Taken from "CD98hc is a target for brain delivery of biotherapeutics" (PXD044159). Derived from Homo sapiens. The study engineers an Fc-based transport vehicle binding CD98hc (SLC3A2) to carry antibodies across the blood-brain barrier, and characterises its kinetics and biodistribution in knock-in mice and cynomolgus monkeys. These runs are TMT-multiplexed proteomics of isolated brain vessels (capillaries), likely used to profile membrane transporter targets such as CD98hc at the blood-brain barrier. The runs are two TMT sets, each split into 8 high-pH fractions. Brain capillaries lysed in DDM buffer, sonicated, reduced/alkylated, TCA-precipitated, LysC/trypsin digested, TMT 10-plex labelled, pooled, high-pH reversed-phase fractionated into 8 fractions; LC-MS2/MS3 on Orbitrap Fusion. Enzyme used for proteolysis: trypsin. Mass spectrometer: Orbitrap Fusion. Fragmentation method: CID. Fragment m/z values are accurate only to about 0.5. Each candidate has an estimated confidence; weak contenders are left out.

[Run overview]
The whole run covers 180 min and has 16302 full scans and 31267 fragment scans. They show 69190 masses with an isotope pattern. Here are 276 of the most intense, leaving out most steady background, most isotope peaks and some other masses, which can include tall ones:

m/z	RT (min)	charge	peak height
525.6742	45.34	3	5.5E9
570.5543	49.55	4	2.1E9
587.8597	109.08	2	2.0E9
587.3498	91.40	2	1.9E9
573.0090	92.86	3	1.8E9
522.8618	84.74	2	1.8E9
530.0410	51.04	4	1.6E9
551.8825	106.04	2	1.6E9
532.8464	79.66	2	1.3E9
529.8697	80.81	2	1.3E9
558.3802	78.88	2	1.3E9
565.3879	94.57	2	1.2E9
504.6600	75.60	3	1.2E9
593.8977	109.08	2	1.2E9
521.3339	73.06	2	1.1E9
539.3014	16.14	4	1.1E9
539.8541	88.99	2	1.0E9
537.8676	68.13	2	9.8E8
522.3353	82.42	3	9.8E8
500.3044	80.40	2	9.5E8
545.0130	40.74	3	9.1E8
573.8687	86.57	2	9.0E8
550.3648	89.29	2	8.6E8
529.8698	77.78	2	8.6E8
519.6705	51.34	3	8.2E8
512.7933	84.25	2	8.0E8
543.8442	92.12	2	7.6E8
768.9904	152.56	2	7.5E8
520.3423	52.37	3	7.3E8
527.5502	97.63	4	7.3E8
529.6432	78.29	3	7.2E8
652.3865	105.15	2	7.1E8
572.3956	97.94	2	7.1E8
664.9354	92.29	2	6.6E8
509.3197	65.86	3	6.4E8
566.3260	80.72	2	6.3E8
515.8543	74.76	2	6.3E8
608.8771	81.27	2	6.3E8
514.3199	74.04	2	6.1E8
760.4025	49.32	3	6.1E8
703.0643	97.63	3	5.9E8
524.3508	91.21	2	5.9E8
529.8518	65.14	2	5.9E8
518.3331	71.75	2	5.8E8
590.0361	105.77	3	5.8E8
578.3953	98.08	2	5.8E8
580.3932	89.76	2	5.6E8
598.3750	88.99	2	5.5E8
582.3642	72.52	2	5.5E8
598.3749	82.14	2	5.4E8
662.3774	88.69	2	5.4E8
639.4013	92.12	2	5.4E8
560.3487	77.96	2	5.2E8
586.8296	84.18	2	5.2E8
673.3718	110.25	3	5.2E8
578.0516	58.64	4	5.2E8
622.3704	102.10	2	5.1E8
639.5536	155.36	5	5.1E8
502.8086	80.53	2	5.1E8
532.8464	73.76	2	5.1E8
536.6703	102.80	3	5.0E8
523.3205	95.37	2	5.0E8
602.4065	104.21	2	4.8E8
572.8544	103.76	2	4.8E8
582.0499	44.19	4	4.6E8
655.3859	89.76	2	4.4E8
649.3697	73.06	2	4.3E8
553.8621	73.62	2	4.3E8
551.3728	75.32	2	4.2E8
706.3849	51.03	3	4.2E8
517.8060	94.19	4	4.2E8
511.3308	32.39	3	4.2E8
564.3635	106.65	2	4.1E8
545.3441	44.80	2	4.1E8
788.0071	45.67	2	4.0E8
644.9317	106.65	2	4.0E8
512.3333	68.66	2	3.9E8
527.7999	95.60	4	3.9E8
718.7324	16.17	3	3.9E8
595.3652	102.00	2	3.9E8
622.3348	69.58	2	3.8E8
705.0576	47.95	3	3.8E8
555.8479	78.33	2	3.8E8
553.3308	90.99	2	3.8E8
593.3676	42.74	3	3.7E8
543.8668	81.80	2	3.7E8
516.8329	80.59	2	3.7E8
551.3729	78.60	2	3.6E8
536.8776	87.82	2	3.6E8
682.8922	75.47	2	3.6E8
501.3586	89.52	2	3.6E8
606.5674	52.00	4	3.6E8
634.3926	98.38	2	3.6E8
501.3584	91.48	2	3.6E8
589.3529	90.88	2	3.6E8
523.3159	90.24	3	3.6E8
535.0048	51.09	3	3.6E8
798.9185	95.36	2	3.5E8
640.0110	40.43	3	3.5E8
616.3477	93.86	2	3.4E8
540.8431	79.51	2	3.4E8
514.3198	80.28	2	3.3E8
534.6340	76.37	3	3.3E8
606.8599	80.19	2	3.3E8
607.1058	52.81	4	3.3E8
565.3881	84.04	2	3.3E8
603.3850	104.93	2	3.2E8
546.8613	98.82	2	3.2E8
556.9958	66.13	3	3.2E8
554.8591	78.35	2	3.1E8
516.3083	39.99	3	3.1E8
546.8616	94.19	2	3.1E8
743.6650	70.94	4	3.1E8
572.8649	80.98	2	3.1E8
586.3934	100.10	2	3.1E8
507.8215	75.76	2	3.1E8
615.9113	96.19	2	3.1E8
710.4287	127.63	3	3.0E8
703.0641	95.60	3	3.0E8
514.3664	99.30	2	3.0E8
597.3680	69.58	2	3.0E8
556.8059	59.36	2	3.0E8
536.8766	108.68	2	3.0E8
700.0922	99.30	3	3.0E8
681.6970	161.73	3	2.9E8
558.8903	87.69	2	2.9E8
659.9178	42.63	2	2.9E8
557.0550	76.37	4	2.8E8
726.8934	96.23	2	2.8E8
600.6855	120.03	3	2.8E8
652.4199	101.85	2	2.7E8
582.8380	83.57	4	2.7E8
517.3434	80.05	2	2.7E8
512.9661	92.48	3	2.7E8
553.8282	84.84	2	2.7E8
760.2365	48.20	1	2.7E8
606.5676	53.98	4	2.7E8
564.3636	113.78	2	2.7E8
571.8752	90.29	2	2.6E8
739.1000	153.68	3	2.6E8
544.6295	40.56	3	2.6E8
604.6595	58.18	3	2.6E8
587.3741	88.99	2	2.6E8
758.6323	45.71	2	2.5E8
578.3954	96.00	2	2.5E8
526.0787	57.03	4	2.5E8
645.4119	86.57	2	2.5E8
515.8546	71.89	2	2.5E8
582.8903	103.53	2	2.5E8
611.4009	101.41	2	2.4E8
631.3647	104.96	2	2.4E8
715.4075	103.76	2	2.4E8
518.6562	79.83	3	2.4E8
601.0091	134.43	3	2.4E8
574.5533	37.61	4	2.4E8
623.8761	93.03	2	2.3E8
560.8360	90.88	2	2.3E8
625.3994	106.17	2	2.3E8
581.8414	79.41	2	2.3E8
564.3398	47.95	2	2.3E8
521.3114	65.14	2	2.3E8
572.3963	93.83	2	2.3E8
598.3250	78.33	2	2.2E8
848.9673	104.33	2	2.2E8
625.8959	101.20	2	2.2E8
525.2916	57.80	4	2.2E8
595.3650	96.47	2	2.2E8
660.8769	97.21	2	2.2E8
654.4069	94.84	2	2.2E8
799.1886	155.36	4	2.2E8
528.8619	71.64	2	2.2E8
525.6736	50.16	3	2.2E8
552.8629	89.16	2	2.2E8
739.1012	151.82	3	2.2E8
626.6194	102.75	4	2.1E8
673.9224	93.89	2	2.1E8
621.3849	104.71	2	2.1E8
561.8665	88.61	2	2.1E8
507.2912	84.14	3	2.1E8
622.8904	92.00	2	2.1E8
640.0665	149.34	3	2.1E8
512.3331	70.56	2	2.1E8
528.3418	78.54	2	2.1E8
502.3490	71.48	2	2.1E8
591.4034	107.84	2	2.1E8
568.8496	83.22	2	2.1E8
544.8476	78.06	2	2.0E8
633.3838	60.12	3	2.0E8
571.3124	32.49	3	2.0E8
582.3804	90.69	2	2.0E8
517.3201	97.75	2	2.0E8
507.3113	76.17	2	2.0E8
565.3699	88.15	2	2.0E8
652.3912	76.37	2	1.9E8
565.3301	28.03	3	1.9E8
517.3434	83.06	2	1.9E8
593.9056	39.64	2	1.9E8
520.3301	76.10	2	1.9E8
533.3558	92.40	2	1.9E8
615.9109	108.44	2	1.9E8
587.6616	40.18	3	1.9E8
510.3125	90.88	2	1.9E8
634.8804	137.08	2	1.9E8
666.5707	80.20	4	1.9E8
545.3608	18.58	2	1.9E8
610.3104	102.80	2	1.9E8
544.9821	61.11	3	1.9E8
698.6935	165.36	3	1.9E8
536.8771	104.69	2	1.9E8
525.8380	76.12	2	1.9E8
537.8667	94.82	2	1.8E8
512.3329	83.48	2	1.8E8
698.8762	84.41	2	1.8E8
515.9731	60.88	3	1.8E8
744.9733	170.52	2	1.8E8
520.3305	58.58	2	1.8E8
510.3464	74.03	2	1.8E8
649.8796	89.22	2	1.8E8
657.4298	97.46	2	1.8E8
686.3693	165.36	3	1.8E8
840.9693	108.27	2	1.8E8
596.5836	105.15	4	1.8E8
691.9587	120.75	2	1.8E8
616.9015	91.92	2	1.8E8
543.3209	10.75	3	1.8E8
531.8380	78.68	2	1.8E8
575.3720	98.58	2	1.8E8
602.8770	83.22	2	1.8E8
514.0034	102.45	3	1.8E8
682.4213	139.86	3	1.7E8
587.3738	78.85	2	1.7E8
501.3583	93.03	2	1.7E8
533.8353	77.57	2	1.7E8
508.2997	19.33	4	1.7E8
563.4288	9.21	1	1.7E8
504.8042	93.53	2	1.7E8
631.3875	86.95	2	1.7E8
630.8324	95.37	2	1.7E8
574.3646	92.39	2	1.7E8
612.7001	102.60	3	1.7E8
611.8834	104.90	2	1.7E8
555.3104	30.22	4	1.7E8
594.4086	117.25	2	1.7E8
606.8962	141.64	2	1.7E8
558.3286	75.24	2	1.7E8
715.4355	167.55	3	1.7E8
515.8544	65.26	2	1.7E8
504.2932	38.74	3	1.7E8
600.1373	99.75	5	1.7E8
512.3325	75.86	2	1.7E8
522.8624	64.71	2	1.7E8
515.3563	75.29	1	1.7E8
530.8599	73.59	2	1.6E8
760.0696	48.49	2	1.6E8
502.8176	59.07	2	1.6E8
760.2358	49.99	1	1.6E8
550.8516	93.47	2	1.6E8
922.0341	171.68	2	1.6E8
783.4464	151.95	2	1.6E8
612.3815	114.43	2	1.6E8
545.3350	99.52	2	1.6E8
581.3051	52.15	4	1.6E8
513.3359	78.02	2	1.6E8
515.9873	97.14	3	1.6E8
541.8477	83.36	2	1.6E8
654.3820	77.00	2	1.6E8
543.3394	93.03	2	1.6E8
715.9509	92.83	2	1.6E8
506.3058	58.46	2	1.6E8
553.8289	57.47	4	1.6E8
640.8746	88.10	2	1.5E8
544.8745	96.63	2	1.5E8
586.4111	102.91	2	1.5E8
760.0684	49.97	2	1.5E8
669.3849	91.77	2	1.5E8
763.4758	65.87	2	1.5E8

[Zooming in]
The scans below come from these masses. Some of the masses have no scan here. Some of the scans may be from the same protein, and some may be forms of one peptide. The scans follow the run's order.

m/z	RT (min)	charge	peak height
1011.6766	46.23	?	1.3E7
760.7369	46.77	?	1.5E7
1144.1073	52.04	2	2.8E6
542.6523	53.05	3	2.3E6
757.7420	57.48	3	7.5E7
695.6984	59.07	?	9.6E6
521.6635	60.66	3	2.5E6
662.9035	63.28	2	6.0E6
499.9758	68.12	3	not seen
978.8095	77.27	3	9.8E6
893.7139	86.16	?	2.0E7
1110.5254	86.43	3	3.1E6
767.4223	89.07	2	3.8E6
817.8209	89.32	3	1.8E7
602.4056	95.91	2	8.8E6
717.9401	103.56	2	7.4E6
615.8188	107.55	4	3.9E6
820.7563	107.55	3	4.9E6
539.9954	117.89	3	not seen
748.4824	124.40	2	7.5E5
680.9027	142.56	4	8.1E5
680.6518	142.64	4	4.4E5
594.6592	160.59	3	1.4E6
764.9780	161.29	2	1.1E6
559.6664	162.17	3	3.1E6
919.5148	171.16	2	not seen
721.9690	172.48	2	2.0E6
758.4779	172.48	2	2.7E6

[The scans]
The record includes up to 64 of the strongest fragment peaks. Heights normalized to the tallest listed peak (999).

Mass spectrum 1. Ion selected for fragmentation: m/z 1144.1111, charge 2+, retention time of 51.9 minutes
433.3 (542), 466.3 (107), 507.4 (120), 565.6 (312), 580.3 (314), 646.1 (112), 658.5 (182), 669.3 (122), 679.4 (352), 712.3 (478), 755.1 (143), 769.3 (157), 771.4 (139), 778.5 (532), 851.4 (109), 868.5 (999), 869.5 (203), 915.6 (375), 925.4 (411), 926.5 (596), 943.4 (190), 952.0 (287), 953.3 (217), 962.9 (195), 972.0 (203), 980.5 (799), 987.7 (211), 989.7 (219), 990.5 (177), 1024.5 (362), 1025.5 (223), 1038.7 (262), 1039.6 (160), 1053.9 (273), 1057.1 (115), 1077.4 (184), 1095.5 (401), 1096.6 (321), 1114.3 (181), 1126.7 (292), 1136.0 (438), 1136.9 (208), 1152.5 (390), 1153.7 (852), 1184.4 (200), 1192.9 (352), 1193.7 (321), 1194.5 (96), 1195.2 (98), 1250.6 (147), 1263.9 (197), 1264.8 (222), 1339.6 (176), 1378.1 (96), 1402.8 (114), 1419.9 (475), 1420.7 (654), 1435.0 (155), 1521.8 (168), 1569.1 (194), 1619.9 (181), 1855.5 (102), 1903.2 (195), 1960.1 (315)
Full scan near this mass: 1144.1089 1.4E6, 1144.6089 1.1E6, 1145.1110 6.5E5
Annotated peaks:
433.3 y2
658.5 y5
771.4 y6
868.5 y7
925.4 y8
1038.7 y9
1263.9 y12
1521.8 y15
980.5 y20^2
669.3 b5
1024.5 b9
1095.5 b10
1152.5 b11
1136.0 precursor-17^2
869.5 y7+i
1025.5 b9+i
1039.6 y9+i
1096.6 b10+i
Ranking:
  (+229.16)-VGP(+15.99)P(+15.99)GPSGNAGPP(+15.99)GPP(+15.99)GPAGK(+229.16), probability 55%
  (+229.16)-VGPP(+15.99)GP(+15.99)SGNAGPP(+15.99)GPP(+15.99)GPAGK(+229.16), probability 10%
The site of the modification is ambiguous.

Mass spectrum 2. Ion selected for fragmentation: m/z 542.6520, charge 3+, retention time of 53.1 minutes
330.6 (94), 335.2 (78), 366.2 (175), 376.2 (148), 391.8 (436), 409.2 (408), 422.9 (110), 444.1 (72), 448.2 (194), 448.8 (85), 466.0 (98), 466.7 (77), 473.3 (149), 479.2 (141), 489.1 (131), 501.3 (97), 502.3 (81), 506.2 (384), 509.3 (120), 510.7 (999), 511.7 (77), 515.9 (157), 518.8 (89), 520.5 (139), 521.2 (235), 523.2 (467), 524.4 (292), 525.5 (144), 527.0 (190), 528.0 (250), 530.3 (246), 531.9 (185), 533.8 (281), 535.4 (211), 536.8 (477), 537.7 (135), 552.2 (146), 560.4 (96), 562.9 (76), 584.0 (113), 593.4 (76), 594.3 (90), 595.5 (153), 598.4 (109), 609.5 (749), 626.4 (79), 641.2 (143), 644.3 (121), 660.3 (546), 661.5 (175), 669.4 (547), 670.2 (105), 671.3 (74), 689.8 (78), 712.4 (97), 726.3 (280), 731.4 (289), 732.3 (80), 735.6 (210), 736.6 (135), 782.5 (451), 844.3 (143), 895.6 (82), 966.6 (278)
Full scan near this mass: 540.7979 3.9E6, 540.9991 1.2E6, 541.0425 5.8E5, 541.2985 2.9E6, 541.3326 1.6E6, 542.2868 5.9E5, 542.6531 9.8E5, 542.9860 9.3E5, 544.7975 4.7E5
Annotated peaks:
409.2 y3
523.2 y4
660.3 y5
731.4 y6
366.2 y6^2
422.9 y7^2
473.3 b3
669.4 b5
335.2 b5^2
782.5 b6
391.8 b6^2
895.6 b7
966.6 b8
609.5 b10^2
726.3 b12^2
506.2 y4-17
536.8 precursor-18^3
670.2 b5+i
732.3 y6+i
Ranking:
  (+229.16)-GSVPVLLAHNPHR, probability 99%

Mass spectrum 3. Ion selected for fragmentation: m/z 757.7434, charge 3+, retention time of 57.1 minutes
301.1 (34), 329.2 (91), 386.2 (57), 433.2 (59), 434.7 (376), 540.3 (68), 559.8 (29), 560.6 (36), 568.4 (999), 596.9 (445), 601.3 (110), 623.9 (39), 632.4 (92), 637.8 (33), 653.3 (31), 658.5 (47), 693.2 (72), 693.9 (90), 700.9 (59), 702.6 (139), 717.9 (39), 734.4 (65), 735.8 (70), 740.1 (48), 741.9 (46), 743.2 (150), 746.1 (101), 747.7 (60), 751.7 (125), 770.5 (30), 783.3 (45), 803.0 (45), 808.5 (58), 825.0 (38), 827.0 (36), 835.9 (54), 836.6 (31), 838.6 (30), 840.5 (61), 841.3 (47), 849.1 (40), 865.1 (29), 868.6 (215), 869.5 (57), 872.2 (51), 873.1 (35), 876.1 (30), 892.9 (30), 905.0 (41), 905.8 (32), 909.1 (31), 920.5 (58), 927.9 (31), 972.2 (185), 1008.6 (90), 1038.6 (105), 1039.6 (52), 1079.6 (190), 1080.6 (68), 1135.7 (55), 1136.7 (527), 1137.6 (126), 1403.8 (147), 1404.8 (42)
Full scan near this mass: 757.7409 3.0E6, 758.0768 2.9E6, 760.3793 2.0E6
Annotated peaks:
601.3 y4
658.5 y5
868.6 y7
434.7 y7^2
1038.6 y9
1135.7 y10
568.4 y10^2
596.9 y11^2
632.4 y12^2
717.9 y14^2
838.6 y17^2
972.2 y20^2
329.2 b1
653.3 b5
1008.6 b9
1079.6 b10
1136.7 b11
1403.8 b14
702.6 b14^2
741.9 b15-18^2
827.0 b17-18^2
869.5 y7+i
1039.6 y9+i
1080.6 b10+i
1137.6 b11+i
1404.8 b14+i
Ranking:
  (+229.16)-VGPP(+15.99)GPSGNAGPP(+15.99)GPP(+15.99)GPAGK(+229.16), probability 65%

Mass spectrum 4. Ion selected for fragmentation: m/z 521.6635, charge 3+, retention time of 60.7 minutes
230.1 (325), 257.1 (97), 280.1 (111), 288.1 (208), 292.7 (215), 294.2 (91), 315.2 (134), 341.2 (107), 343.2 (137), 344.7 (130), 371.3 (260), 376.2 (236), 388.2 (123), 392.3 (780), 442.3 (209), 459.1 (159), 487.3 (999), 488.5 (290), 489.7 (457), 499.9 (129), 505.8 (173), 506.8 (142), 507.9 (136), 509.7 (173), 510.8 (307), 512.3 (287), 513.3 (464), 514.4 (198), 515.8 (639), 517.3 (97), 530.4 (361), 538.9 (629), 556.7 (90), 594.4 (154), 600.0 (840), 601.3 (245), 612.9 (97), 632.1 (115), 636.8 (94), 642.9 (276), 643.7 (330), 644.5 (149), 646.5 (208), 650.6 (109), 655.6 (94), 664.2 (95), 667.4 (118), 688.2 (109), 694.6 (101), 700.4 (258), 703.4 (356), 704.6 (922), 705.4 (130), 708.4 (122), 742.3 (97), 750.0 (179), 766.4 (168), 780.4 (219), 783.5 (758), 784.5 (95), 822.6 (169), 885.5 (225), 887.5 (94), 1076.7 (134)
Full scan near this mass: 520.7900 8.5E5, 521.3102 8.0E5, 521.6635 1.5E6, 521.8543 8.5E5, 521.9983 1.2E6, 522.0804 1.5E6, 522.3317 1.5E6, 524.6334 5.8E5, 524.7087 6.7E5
Annotated peaks:
315.2 y3^2
783.5 y5
392.3 y5^2
442.3 y6^2
1076.7 y8
538.9 y8^2
632.1 y10^2
388.2 b2
487.3 b3
341.2 b5^2
780.4 b6
646.5 b9^2
515.8 precursor-18^3
488.5 b3+i
784.5 y5+i
Ranking:
  (+229.16)-ASVPPVPGK(+229.16)PR, probability 99%

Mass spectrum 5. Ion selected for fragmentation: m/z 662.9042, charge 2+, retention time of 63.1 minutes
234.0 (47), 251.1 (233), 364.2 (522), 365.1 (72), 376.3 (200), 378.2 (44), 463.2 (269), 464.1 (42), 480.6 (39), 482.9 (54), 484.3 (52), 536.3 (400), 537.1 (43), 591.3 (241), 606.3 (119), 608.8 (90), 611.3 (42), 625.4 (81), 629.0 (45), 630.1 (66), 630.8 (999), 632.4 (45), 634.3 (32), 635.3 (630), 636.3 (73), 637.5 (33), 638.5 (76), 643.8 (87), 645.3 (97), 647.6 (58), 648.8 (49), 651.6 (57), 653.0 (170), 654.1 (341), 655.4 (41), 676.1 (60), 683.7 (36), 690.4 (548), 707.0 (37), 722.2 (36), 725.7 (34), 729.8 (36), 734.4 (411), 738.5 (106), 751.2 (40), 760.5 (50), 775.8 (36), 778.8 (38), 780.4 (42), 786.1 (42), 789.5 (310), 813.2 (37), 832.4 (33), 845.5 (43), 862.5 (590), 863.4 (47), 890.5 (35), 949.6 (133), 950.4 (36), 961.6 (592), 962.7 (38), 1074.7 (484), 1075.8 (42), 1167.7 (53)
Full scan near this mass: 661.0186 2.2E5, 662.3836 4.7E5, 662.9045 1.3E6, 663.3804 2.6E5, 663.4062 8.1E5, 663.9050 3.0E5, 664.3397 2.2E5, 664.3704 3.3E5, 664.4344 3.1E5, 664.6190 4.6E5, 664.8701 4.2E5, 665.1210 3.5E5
Annotated peaks:
376.3 y1
536.3 y2
635.3 y3
734.4 y4
862.5 y5
961.6 y6
1074.7 y7
606.3 y8^2
251.1 b2
364.2 b3
463.2 b4
591.3 b5
690.4 b6
789.5 b7
949.6 b8
845.5 y5-17
654.1 precursor-18^2
365.1 b3+i
464.1 b4+i
537.1 y2+i
636.3 y3+i
863.4 y5+i
950.4 b8+i
962.7 y6+i
1075.8 y7+i
Ranking:
  LHIVQVVC(+57.02)K(+229.16), probability 99%

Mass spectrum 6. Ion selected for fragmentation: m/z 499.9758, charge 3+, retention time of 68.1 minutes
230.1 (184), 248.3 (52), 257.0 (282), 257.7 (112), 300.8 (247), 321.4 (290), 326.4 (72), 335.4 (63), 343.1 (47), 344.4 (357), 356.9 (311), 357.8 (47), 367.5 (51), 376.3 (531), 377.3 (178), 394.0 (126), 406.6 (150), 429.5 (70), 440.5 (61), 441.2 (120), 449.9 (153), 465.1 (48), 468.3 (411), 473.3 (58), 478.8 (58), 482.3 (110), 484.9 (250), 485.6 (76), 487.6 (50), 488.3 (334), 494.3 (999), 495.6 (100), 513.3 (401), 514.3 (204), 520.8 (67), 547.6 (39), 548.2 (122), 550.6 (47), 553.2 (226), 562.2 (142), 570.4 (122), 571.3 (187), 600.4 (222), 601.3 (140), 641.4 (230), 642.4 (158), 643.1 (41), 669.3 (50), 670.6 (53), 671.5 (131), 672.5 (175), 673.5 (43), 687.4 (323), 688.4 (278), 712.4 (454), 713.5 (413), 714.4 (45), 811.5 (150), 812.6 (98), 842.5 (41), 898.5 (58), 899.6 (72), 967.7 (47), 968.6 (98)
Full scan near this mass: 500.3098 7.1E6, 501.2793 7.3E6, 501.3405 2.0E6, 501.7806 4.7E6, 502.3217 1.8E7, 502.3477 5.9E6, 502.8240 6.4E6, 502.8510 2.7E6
Annotated peaks:
376.3 y1
513.3 y2
600.4 y3
300.8 y3^2
687.4 y4
344.4 y4^2
394.0 y5^2
571.3 y9^2
570.4 b4
641.4 b5
321.4 b5^2
712.4 b6
356.9 b6^2
811.5 b7
406.6 b7^2
898.5 b8
449.9 b8^2
669.3 y4-18
494.3 precursor-18^3
377.3 y1+i
812.6 b7+i
Ranking:
  (+229.16)-GAVLAAVSSHK(+229.16), probability 99%

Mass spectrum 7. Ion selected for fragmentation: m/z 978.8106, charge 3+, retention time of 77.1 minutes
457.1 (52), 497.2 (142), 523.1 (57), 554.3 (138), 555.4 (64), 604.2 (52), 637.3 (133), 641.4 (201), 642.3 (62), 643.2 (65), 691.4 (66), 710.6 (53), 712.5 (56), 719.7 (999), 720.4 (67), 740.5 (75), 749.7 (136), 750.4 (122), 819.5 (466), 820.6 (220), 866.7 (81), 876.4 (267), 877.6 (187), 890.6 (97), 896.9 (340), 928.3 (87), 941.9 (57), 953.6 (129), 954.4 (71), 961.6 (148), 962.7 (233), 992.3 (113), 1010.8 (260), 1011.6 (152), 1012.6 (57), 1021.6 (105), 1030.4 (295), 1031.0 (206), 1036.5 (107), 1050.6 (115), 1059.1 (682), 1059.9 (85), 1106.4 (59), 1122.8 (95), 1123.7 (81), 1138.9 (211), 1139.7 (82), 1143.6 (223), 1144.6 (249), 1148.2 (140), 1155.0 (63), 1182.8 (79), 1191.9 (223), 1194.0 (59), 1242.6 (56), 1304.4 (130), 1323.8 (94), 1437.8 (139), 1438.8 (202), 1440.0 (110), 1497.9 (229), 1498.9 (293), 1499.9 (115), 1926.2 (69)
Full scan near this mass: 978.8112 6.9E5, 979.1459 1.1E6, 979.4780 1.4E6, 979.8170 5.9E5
Annotated peaks:
497.2 y5
554.3 y6
641.4 y7
712.5 y8
953.6 y11
1010.8 y12
1437.8 y16
719.7 y16^2
1030.4 y23^2
1122.8 y25^2
691.4 b5
819.5 b6
876.4 b7
1143.6 b10
1497.9 b14
749.7 b14^2
1031.0 b20-18^2
555.4 y6+i
642.3 y7+i
820.6 b6+i
877.6 b7+i
954.4 y11+i
Ranking:
  (+229.16)-GFSGLQGPP(+15.99)GPP(+15.99)GSP(+15.99)GEQGPSGASGPAGPR, probability 35%

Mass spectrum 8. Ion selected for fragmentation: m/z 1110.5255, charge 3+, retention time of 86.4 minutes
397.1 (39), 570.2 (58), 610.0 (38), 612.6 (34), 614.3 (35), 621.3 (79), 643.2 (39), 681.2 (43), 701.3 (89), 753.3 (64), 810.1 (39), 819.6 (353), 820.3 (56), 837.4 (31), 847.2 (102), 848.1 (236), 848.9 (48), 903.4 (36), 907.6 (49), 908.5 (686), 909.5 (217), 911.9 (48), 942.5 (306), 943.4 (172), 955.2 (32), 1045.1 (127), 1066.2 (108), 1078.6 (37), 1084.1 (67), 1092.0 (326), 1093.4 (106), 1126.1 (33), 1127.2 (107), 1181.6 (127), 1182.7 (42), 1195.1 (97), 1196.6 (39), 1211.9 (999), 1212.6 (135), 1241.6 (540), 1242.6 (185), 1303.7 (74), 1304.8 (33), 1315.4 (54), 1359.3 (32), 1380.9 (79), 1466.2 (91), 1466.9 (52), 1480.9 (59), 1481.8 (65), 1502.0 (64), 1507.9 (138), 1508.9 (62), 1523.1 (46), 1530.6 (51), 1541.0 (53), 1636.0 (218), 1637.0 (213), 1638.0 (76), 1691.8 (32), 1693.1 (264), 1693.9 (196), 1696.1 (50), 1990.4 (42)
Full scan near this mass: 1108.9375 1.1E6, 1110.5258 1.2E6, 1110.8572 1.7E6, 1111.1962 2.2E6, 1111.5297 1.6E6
Annotated peaks:
614.3 y6
701.3 y7
942.5 y10
1241.6 y13
621.3 y13^2
819.6 y17^2
848.1 y18^2
911.9 y19^2
1211.9 y25^2
1380.9 y29^2
570.2 b4
837.4 b7
908.5 b8
1078.6 b10
1303.7 b12
1507.9 b14
1636.0 b15
847.2 b16^2
1045.1 b20^2
1195.1 b23^2
909.5 b8+i
943.4 y10+i
1242.6 y13+i
1304.8 b12+i
1508.9 b14+i
1637.0 b15+i
Ranking:
  (+229.16)-GLP(+15.99)GP(+15.99)PGAP(+15.99)GPQGFQGPP(+15.99)GEP(+15.99)GEP(+15.99)GASGPMGPR, probability 40%

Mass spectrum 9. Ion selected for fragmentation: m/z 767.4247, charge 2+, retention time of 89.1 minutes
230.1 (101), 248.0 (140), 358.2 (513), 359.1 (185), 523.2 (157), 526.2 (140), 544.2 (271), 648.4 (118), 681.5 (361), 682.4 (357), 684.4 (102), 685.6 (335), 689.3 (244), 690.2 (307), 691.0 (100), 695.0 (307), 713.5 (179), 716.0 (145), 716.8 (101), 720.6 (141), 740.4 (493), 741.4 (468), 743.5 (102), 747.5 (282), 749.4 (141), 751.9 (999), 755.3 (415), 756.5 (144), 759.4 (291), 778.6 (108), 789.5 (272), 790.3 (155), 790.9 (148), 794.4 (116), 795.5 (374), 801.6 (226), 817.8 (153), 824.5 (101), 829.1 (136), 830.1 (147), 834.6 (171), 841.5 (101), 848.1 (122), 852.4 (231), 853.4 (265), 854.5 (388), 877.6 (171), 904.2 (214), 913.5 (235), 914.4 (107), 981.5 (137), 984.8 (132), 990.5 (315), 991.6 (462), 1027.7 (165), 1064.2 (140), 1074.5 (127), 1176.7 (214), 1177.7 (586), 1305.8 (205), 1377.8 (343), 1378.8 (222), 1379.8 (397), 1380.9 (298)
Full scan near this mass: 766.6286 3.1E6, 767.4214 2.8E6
Annotated peaks:
523.2 y2
740.4 y4
853.4 y5
990.5 y6
1176.7 y7
358.2 b1
544.2 b2
681.5 b3
794.4 b4
526.2 b2-18
Ranking:
  (+229.16)-QWHLGC(+57.02)FK(+229.16), probability 95%

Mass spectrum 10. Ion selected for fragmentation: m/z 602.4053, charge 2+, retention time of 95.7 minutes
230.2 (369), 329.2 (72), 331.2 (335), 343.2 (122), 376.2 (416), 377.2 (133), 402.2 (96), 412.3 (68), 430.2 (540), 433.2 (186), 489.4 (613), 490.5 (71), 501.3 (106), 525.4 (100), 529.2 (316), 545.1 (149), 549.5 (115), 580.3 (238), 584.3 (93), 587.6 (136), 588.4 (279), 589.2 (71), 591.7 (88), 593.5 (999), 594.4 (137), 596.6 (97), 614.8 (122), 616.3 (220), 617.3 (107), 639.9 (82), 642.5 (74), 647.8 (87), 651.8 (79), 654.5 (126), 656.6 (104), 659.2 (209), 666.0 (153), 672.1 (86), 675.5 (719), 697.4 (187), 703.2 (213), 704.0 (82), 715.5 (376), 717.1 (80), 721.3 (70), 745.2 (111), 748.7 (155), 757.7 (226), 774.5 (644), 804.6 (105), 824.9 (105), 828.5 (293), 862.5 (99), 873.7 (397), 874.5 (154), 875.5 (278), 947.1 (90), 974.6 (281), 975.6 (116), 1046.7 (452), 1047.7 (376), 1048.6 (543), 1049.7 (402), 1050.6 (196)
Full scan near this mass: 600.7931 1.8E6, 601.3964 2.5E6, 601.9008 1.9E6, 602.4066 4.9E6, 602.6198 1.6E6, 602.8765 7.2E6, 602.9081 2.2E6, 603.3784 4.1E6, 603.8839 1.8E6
Annotated peaks:
376.2 y1
489.4 y2
588.4 y3
675.5 y4
774.5 y5
873.7 y6
331.2 b1
430.2 b2
529.2 b3
616.3 b4
715.5 b5
828.5 b6
329.2 y4-18^2
412.3 b2-18
697.4 b5-18
402.2 a2
501.3 a3
593.5 precursor-18^2
377.2 y1+i
490.5 y2+i
589.2 y3+i
617.3 b4+i
874.5 y6+i
Ranking:
  (+229.16)-TVVSVLK(+229.16), probability 99%

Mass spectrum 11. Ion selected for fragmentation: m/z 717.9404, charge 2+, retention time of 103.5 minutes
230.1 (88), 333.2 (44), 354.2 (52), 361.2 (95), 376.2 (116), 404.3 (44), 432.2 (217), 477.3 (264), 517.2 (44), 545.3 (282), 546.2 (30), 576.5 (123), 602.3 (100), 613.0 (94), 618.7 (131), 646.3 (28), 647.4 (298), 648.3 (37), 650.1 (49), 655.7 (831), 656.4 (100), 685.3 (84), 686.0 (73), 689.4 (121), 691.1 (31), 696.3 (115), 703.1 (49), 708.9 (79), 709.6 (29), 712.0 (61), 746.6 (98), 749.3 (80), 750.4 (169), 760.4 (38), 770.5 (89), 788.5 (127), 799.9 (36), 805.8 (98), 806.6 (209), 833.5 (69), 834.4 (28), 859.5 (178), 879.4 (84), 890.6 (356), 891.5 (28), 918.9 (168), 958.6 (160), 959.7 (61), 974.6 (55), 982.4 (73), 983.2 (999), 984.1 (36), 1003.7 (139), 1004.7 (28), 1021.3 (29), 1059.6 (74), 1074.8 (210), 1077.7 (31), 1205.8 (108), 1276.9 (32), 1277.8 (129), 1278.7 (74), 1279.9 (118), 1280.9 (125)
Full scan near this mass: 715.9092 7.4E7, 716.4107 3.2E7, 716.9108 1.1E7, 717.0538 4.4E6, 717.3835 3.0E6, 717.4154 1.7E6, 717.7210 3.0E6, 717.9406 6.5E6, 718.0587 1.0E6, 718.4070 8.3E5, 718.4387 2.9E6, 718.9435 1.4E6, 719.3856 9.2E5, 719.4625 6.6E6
Annotated peaks:
376.2 y1
477.3 y2
576.5 y3
647.4 y4
746.6 y5
833.5 y6
890.6 y7
1003.7 y8
1074.8 y9
361.2 b1
432.2 b2
545.3 b3
602.3 b4
689.4 b5
788.5 b6
859.5 b7
958.6 b8
1059.6 b9
770.5 b6-18
333.2 a1
404.3 a2
517.2 a3
760.4 a6
708.9 precursor-18^2
546.2 b3+i
648.3 y4+i
834.4 y6+i
891.5 y7+i
959.7 b8+i
1004.7 y8+i
Ranking:
  (+229.16)-MALGSVAVTK(+229.16), probability 99%

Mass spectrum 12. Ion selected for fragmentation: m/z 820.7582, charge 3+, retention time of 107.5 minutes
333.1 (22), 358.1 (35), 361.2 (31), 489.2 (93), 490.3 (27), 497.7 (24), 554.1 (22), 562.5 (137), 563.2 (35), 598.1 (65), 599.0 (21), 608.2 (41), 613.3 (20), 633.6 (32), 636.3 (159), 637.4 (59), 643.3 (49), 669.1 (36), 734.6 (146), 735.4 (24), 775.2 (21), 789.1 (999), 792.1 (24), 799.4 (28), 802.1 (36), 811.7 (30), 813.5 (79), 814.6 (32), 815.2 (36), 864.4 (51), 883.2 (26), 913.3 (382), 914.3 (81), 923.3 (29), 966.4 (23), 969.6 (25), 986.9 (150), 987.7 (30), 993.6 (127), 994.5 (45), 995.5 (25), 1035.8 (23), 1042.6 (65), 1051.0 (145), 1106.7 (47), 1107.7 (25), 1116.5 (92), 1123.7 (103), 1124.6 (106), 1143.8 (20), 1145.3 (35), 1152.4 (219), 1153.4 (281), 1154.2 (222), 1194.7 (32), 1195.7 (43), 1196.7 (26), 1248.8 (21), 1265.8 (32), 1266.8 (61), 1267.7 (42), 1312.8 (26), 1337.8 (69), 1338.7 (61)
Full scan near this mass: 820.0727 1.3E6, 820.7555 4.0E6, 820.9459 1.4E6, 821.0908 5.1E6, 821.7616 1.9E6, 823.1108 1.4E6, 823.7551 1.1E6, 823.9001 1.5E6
Annotated peaks:
643.3 y4
813.5 y6
969.6 y7
1123.7 y9
562.5 y9^2
1194.7 y10
598.1 y10^2
1265.8 y11
734.6 y13^2
913.3 y16^2
986.9 y17^2
361.2 b1
489.2 b2
636.3 b3
993.6 b6
1124.6 b7
1195.7 b8
1266.8 b9
1337.8 b10
490.3 b2+i
637.4 b3+i
814.6 y6+i
994.5 b6+i
1196.7 b8+i
1267.7 b9+i
1338.7 b10+i
Ranking:
  (+229.16)-MQFPMEMAAAPGRP(+15.99)GPP(+15.99)GK(+229.16), probability 65%
  (+229.16)-MQFPMEMAAAPGRP(+15.99)GP(+15.99)PGK(+229.16), probability 5%
The site of the modification is ambiguous.

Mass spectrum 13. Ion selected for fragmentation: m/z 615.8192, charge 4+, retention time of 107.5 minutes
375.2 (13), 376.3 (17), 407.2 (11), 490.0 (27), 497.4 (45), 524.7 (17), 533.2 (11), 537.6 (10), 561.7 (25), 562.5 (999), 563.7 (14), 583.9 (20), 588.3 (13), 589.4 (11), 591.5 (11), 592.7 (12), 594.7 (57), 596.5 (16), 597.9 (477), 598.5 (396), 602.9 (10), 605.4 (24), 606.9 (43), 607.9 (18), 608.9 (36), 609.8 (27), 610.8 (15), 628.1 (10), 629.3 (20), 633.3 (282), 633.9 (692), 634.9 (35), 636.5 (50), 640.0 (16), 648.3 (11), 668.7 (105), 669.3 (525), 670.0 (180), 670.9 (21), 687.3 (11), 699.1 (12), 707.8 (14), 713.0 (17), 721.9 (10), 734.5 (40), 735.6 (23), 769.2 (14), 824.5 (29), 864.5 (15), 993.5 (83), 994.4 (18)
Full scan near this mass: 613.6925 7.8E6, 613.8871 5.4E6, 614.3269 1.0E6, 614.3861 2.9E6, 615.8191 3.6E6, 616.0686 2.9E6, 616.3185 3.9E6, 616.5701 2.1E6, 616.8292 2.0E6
Annotated peaks:
562.5 y9^2
597.9 y10^2
633.3 y11^2
668.7 y12^2
734.5 y13^2
636.5 b3
993.5 b6
824.5 b13^2
994.4 b6+i
Ranking:
  (+229.16)-MQFPMEMAAAPGRP(+15.99)GPP(+15.99)GK(+229.16), probability 50%
  (+229.16)-MQFPMEMAAAP(+15.99)GRP(+15.99)GPPGK(+229.16), probability 10%
  (+229.16)-MQFPMEMAAAP(+15.99)GRPGPP(+15.99)GK(+229.16), probability 5%
The site of the modification is ambiguous.

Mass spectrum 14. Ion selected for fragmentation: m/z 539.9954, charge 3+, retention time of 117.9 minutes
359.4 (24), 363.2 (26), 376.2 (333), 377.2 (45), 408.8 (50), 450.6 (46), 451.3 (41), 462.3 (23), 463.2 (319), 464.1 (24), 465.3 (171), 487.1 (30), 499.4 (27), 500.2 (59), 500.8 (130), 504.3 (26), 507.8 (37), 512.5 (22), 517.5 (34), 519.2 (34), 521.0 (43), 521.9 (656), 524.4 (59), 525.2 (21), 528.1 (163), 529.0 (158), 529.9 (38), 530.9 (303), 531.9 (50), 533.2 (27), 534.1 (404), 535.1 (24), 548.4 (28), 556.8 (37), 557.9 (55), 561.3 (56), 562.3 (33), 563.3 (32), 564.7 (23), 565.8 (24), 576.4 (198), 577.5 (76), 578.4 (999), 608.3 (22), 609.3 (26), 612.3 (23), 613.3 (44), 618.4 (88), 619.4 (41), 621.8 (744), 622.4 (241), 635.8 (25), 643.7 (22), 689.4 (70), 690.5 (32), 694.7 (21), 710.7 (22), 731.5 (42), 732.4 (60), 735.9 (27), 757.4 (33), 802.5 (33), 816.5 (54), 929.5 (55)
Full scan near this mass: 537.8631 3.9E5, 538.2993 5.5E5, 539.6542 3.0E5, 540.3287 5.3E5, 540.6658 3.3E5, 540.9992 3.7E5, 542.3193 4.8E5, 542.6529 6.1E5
Annotated peaks:
376.2 y1
463.2 y2
576.4 y3
689.4 y4
802.5 y5
816.5 b5
929.5 b6
465.3 b6^2
521.9 b7^2
578.4 b8^2
621.8 b9^2
534.1 precursor-18^3
377.2 y1+i
464.1 y2+i
577.5 y3+i
690.5 y4+i
Ranking:
  (+229.16)-AQNC(+57.02)IILLSK(+229.16), probability 85%

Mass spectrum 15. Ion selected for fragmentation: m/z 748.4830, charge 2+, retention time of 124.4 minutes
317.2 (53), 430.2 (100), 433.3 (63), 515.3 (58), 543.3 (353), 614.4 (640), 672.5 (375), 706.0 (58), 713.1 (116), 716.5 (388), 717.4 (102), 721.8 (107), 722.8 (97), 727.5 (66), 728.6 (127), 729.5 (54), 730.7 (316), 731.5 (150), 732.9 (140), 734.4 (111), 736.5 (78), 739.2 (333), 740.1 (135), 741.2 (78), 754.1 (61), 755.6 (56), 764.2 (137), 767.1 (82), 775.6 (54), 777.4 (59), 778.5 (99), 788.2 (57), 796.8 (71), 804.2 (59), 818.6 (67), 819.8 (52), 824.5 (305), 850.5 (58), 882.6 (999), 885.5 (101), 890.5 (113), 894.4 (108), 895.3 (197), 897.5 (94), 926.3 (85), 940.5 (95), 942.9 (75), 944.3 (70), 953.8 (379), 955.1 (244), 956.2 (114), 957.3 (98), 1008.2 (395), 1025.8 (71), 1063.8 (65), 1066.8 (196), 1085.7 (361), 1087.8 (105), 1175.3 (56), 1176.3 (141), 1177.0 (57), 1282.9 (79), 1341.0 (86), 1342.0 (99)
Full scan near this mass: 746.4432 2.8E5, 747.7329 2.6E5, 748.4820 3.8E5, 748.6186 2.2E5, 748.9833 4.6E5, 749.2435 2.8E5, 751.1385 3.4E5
Annotated peaks:
433.3 y2
672.5 y5
882.6 y7
953.8 y8
1066.8 y9
317.2 b1
430.2 b2
543.3 b3
614.4 b4
824.5 b6
1063.8 b9
515.3 a3
739.2 precursor-18^2
Ranking:
  (+229.16)-SLLAPLPAAGK(+229.16), probability 99%

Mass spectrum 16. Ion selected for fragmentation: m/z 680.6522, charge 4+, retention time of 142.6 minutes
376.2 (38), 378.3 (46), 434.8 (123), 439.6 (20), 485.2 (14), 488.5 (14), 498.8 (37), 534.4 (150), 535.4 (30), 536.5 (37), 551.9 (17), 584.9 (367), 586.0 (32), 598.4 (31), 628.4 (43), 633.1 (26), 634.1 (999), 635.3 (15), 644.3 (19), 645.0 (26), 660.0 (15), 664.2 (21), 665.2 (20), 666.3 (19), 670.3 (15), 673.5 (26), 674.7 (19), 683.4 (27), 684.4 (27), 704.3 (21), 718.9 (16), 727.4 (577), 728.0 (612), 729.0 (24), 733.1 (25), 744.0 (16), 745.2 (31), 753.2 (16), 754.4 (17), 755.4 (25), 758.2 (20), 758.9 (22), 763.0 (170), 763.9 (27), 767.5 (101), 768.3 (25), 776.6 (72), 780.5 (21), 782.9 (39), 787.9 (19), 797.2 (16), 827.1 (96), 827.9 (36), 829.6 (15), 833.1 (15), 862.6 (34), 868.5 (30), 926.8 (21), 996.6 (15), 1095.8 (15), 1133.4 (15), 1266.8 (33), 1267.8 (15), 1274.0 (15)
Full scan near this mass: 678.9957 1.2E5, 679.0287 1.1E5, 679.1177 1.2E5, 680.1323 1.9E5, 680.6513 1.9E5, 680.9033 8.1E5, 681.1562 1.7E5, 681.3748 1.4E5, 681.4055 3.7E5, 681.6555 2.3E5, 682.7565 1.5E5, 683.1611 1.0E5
Annotated peaks:
376.2 y1
683.4 y4
780.5 y5
536.5 y8^2
584.9 y9^2
628.4 y10^2
727.4 y12^2
763.0 y13^2
827.1 y14^2
862.6 y15^2
926.8 y16^2
684.4 b5
755.4 b6
868.5 b7
434.8 b7^2
534.4 b9^2
1266.8 b11
634.1 b11^2
733.1 b13^2
776.6 b14^2
673.5 b12-18^2
767.5 b14-18^2
1267.8 b11+i
Ranking:
  (+229.16)-AAALQALQAQAPTSPPPPPPPLK(+229.16), probability 99%

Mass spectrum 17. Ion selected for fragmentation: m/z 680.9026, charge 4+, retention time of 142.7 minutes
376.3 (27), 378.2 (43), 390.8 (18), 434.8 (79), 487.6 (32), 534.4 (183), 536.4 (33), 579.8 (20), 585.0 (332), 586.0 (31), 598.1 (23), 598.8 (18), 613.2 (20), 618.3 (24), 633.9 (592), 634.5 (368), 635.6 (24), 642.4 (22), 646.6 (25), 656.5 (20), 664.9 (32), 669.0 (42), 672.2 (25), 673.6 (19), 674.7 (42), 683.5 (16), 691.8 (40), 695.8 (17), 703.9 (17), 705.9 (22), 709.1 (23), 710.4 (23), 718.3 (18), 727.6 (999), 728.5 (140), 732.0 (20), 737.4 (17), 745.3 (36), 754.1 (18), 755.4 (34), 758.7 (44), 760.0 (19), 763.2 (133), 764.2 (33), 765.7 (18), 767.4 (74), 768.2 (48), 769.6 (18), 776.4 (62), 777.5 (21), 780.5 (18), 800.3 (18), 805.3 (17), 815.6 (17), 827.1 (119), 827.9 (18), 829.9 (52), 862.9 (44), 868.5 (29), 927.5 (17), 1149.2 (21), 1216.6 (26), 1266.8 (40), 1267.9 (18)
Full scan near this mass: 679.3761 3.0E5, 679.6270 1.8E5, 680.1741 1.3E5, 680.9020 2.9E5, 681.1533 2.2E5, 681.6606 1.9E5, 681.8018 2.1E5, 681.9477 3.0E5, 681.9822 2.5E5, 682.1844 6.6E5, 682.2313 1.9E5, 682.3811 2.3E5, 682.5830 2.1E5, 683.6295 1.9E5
Annotated peaks:
376.3 y1
536.4 y8^2
585.0 y9^2
727.6 y12^2
763.2 y13^2
827.1 y14^2
755.4 b6
868.5 b7
534.4 b9^2
1266.8 b11
633.9 b11^2
776.4 b14^2
767.4 b14-18^2
1267.9 b11+i
Ranking:
  (+229.16)-AAALQALQAQAPTSPPPPPPPLK(+229.16) isolated at M+1, probability 99%

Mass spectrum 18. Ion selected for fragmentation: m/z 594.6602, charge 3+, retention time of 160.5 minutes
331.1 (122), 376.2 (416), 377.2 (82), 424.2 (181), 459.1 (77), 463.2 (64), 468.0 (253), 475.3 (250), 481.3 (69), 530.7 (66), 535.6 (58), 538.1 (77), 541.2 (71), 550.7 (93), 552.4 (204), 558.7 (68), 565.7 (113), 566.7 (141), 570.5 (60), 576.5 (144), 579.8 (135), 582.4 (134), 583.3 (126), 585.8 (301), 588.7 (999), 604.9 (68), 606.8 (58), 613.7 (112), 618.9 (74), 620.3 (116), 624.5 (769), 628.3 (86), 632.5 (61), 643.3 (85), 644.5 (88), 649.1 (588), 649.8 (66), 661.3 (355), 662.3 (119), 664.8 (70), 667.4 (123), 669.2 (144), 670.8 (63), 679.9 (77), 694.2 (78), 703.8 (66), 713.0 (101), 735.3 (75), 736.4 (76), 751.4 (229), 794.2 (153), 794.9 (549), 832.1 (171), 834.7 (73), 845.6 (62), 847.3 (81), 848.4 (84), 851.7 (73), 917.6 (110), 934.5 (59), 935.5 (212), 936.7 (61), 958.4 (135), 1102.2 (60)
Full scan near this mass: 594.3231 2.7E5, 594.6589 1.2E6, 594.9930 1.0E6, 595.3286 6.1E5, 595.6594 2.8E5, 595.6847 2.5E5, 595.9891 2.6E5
Annotated peaks: none
Ranking: no confident match

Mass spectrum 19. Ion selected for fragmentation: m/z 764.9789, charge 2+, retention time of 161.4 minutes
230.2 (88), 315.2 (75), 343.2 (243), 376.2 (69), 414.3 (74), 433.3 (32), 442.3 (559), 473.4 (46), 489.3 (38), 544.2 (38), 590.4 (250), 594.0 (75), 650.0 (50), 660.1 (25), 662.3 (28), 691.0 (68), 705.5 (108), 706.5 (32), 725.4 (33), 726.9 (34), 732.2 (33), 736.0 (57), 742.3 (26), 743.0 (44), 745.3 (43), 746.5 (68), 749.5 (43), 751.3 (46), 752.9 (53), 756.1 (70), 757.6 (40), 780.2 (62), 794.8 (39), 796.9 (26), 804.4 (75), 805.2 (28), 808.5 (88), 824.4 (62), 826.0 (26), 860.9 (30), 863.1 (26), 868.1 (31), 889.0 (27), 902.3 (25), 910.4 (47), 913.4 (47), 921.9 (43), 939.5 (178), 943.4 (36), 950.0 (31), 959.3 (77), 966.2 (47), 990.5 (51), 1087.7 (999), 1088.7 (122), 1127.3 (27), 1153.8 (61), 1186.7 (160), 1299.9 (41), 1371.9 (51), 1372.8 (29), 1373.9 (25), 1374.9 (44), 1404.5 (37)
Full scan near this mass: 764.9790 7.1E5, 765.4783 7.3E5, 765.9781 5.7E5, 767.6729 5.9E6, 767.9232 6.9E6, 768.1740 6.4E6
Annotated peaks:
376.2 y1
489.3 y2
590.4 y3
705.5 y4
990.5 y6
1087.7 y7
1186.7 y8
594.0 y8^2
343.2 b1
442.3 b2
725.4 b4
824.4 b5
939.5 b6
315.2 a1
414.3 a2
756.1 precursor-18^2
706.5 y4+i
1088.7 y7+i
Ranking:
  (+229.16)-LVPWVDTIK(+229.16), probability 99%

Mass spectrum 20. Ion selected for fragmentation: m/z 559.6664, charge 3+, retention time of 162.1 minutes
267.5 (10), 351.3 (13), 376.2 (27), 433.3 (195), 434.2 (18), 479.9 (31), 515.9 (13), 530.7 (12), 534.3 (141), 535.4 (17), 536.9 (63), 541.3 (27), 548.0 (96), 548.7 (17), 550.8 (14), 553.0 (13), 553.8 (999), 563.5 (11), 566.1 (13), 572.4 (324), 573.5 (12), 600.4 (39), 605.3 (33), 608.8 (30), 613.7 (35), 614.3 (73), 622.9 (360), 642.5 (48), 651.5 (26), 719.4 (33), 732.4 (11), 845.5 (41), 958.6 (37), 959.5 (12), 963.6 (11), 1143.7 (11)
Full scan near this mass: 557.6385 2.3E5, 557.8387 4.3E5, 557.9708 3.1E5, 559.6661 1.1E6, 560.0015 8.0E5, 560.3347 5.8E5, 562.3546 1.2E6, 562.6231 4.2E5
Annotated peaks:
376.2 y1
433.3 y2
534.3 y3
605.3 y4
719.4 y5
732.4 b6
845.5 b7
958.6 b8
479.9 b8^2
536.9 b9^2
1143.7 b10
572.4 b10^2
622.9 b11^2
651.5 b12^2
600.4 b5-17
642.5 b12-18^2
553.8 precursor-18^3
434.2 y2+i
535.4 y3+i
959.5 b8+i
Ranking:
  RSFLLDLLNATGK(+229.16), probability 99%

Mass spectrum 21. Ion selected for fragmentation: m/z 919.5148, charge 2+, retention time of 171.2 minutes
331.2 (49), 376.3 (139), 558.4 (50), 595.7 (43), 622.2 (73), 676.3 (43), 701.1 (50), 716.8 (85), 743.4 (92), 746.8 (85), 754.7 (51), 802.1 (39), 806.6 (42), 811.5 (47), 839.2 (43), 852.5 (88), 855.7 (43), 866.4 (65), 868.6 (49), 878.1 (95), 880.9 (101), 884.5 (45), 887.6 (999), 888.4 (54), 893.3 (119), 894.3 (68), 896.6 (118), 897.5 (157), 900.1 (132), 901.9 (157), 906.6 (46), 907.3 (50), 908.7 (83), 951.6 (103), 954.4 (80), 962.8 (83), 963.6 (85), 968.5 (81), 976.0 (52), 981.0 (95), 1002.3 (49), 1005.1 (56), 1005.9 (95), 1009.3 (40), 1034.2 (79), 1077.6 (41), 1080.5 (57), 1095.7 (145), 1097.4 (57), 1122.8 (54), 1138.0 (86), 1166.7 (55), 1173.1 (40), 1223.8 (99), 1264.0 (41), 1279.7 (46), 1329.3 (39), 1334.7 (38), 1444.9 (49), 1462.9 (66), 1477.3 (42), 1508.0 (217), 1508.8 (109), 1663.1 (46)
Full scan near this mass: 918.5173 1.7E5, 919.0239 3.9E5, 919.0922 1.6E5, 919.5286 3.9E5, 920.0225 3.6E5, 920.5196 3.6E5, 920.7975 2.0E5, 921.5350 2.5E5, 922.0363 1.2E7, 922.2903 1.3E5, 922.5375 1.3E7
Annotated peaks:
376.3 y1
622.2 y3
868.6 y5
1095.7 y8
1166.7 y9
1279.7 y10
1508.0 y12
754.7 y12^2
331.2 b1
743.4 b5
1462.9 b12
963.6 y6-18
1077.6 y8-18
1444.9 b12-18
1508.8 y12+i
Ranking:
  (+229.16)-TPMIAGGLFVMDK(+229.16), probability 75%

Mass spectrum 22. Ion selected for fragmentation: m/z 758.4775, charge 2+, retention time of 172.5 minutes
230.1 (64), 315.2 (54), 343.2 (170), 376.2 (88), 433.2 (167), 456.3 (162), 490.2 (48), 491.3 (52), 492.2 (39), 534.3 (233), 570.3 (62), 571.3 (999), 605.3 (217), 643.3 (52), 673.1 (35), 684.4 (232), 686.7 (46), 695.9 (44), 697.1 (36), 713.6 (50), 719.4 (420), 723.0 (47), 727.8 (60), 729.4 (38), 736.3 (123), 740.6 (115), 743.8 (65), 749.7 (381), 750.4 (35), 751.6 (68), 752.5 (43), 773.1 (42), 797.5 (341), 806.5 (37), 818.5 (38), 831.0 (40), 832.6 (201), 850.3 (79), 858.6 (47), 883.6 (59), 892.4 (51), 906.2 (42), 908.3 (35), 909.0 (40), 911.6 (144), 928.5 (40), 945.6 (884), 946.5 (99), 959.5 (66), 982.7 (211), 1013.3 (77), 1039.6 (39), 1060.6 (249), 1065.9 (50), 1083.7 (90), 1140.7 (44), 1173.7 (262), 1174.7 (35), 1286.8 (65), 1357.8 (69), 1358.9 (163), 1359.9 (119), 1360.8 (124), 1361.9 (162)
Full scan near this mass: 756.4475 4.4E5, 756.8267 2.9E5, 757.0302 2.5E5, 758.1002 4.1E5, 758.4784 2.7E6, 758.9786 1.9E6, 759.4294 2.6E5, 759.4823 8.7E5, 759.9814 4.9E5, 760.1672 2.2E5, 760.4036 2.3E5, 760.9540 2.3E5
Against scan 20, this peptide measures about 161.04 Da lighter. Shared peaks include that scan's y1, y2, y3, y4 and y5. Shifted by that mass: scan 20's b6 to 571.3 (b3 here), b7 to 684.4 (b4 here), b8 to 797.5 (b5 here), b10 to 982.7 (b7 here).
Annotated peaks:
376.2 y1
433.2 y2
534.3 y3
605.3 y4
719.4 y5
832.6 y6
945.6 y7
1060.6 y8
1173.7 y9
343.2 b1
456.3 b2
571.3 b3
684.4 b4
797.5 b5
911.6 b6
982.7 b7
1083.7 b8
1140.7 b9
928.5 y7-17
315.2 a1
883.6 a6
749.7 precursor-18^2
946.5 y7+i
1174.7 y9+i
Ranking:
  (+229.16)-LLDLLNATGK(+229.16), probability 99%

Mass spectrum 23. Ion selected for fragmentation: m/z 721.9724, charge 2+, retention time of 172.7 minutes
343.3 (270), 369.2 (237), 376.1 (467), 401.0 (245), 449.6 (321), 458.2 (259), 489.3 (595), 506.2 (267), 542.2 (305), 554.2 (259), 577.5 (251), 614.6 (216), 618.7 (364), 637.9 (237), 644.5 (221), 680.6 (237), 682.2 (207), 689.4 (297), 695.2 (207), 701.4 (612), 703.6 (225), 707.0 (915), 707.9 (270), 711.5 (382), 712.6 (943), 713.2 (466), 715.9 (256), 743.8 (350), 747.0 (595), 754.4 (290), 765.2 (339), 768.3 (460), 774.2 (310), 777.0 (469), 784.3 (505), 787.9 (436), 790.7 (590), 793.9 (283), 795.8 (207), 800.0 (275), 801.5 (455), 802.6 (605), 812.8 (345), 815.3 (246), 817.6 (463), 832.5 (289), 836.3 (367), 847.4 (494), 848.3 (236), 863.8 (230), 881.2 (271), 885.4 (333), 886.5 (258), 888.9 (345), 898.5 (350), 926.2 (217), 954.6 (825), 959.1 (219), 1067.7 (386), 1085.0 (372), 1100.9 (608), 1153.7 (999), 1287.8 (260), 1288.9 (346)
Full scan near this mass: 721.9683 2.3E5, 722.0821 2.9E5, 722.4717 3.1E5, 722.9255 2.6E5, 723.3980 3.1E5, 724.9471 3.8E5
Annotated peaks:
376.1 y1
489.3 y2
689.4 y4
802.6 y5
1100.9 y8
343.3 b1
754.4 b5
954.6 b7
1067.7 b8
713.2 precursor-18^2
Ranking:
  (+229.16)-LAARLEALK(+229.16), probability 50%

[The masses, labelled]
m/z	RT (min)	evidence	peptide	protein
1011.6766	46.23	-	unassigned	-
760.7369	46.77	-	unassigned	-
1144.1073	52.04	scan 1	(+229.16)-VGP(+15.99)P(+15.99)GPSGNAGPP(+15.99)GPP(+15.99)GPAGK(+229.16) (uncertain)	COL1A1, if the peptide is right
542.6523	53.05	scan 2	(+229.16)-GSVPVLLAHNPHR	GANAB
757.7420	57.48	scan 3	(+229.16)-VGPP(+15.99)GPSGNAGPP(+15.99)GPP(+15.99)GPAGK(+229.16) (uncertain)	COL1A1, if the peptide is right
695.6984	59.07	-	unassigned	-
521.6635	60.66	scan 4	(+229.16)-ASVPPVPGK(+229.16)PR	CASKIN1
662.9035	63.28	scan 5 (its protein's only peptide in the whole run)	LHIVQVVC(+57.02)K(+229.16)	CLIC1 (rests on one peptide)
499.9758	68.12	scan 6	(+229.16)-GAVLAAVSSHK(+229.16)	CASK
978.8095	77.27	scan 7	(+229.16)-GFSGLQGPP(+15.99)GPP(+15.99)GSP(+15.99)GEQGPSGASGPAGPR (only a guess)	COL1A1, if the peptide is right
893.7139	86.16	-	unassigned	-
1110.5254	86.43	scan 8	(+229.16)-GLP(+15.99)GP(+15.99)PGAP(+15.99)GPQGFQGPP(+15.99)GEP(+15.99)GEP(+15.99)GASGPMGPR (only a guess)	COL1A1, if the peptide is right
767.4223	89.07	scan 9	(+229.16)-QWHLGC(+57.02)FK(+229.16)	ABLIM1
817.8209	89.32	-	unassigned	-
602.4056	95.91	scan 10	(+229.16)-TVVSVLK(+229.16)	GALNT2
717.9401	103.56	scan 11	(+229.16)-MALGSVAVTK(+229.16)	TAGLN3
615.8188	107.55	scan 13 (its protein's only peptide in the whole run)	(+229.16)-MQFPMEMAAAPGRP(+15.99)GPP(+15.99)GK(+229.16) (uncertain)	COL16A1, if the peptide is right (rests on one peptide)
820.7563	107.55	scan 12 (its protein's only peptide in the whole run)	(+229.16)-MQFPMEMAAAPGRP(+15.99)GPP(+15.99)GK(+229.16) (uncertain)	COL16A1, if the peptide is right (rests on one peptide)
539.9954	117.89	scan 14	(+229.16)-AQNC(+57.02)IILLSK(+229.16)	-
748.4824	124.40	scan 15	(+229.16)-SLLAPLPAAGK(+229.16)	ZNF579
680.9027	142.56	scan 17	(+229.16)-AAALQALQAQAPTSPPPPPPPLK(+229.16) isolated at M+1	ZNF579
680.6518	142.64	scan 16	(+229.16)-AAALQALQAQAPTSPPPPPPPLK(+229.16)	ZNF579
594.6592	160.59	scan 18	unassigned	-
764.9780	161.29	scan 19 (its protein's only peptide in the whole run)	(+229.16)-LVPWVDTIK(+229.16)	NIPBL (rests on one peptide)
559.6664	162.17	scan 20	RSFLLDLLNATGK(+229.16)	DDX3X
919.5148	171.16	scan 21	(+229.16)-TPMIAGGLFVMDK(+229.16) (uncertain)	GALNT2, if the peptide is right
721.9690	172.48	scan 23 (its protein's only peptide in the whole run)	(+229.16)-LAARLEALK(+229.16) (uncertain)	APOA1, if the peptide is right (rests on one peptide)
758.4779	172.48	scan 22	(+229.16)-LLDLLNATGK(+229.16)	DDX3X

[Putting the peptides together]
- Scans 15, 16 and 17: 2 peptides of Zinc finger protein 579 (ZNF579, Q8NAF0). These scans cover residues 324-334 and 470-492 of its 562 residues.
- Scans 20 and 22: 2 peptides of ATP-dependent RNA helicase DDX3X (DDX3X, O00571). These scans cover residues 428-440 of its 662 residues.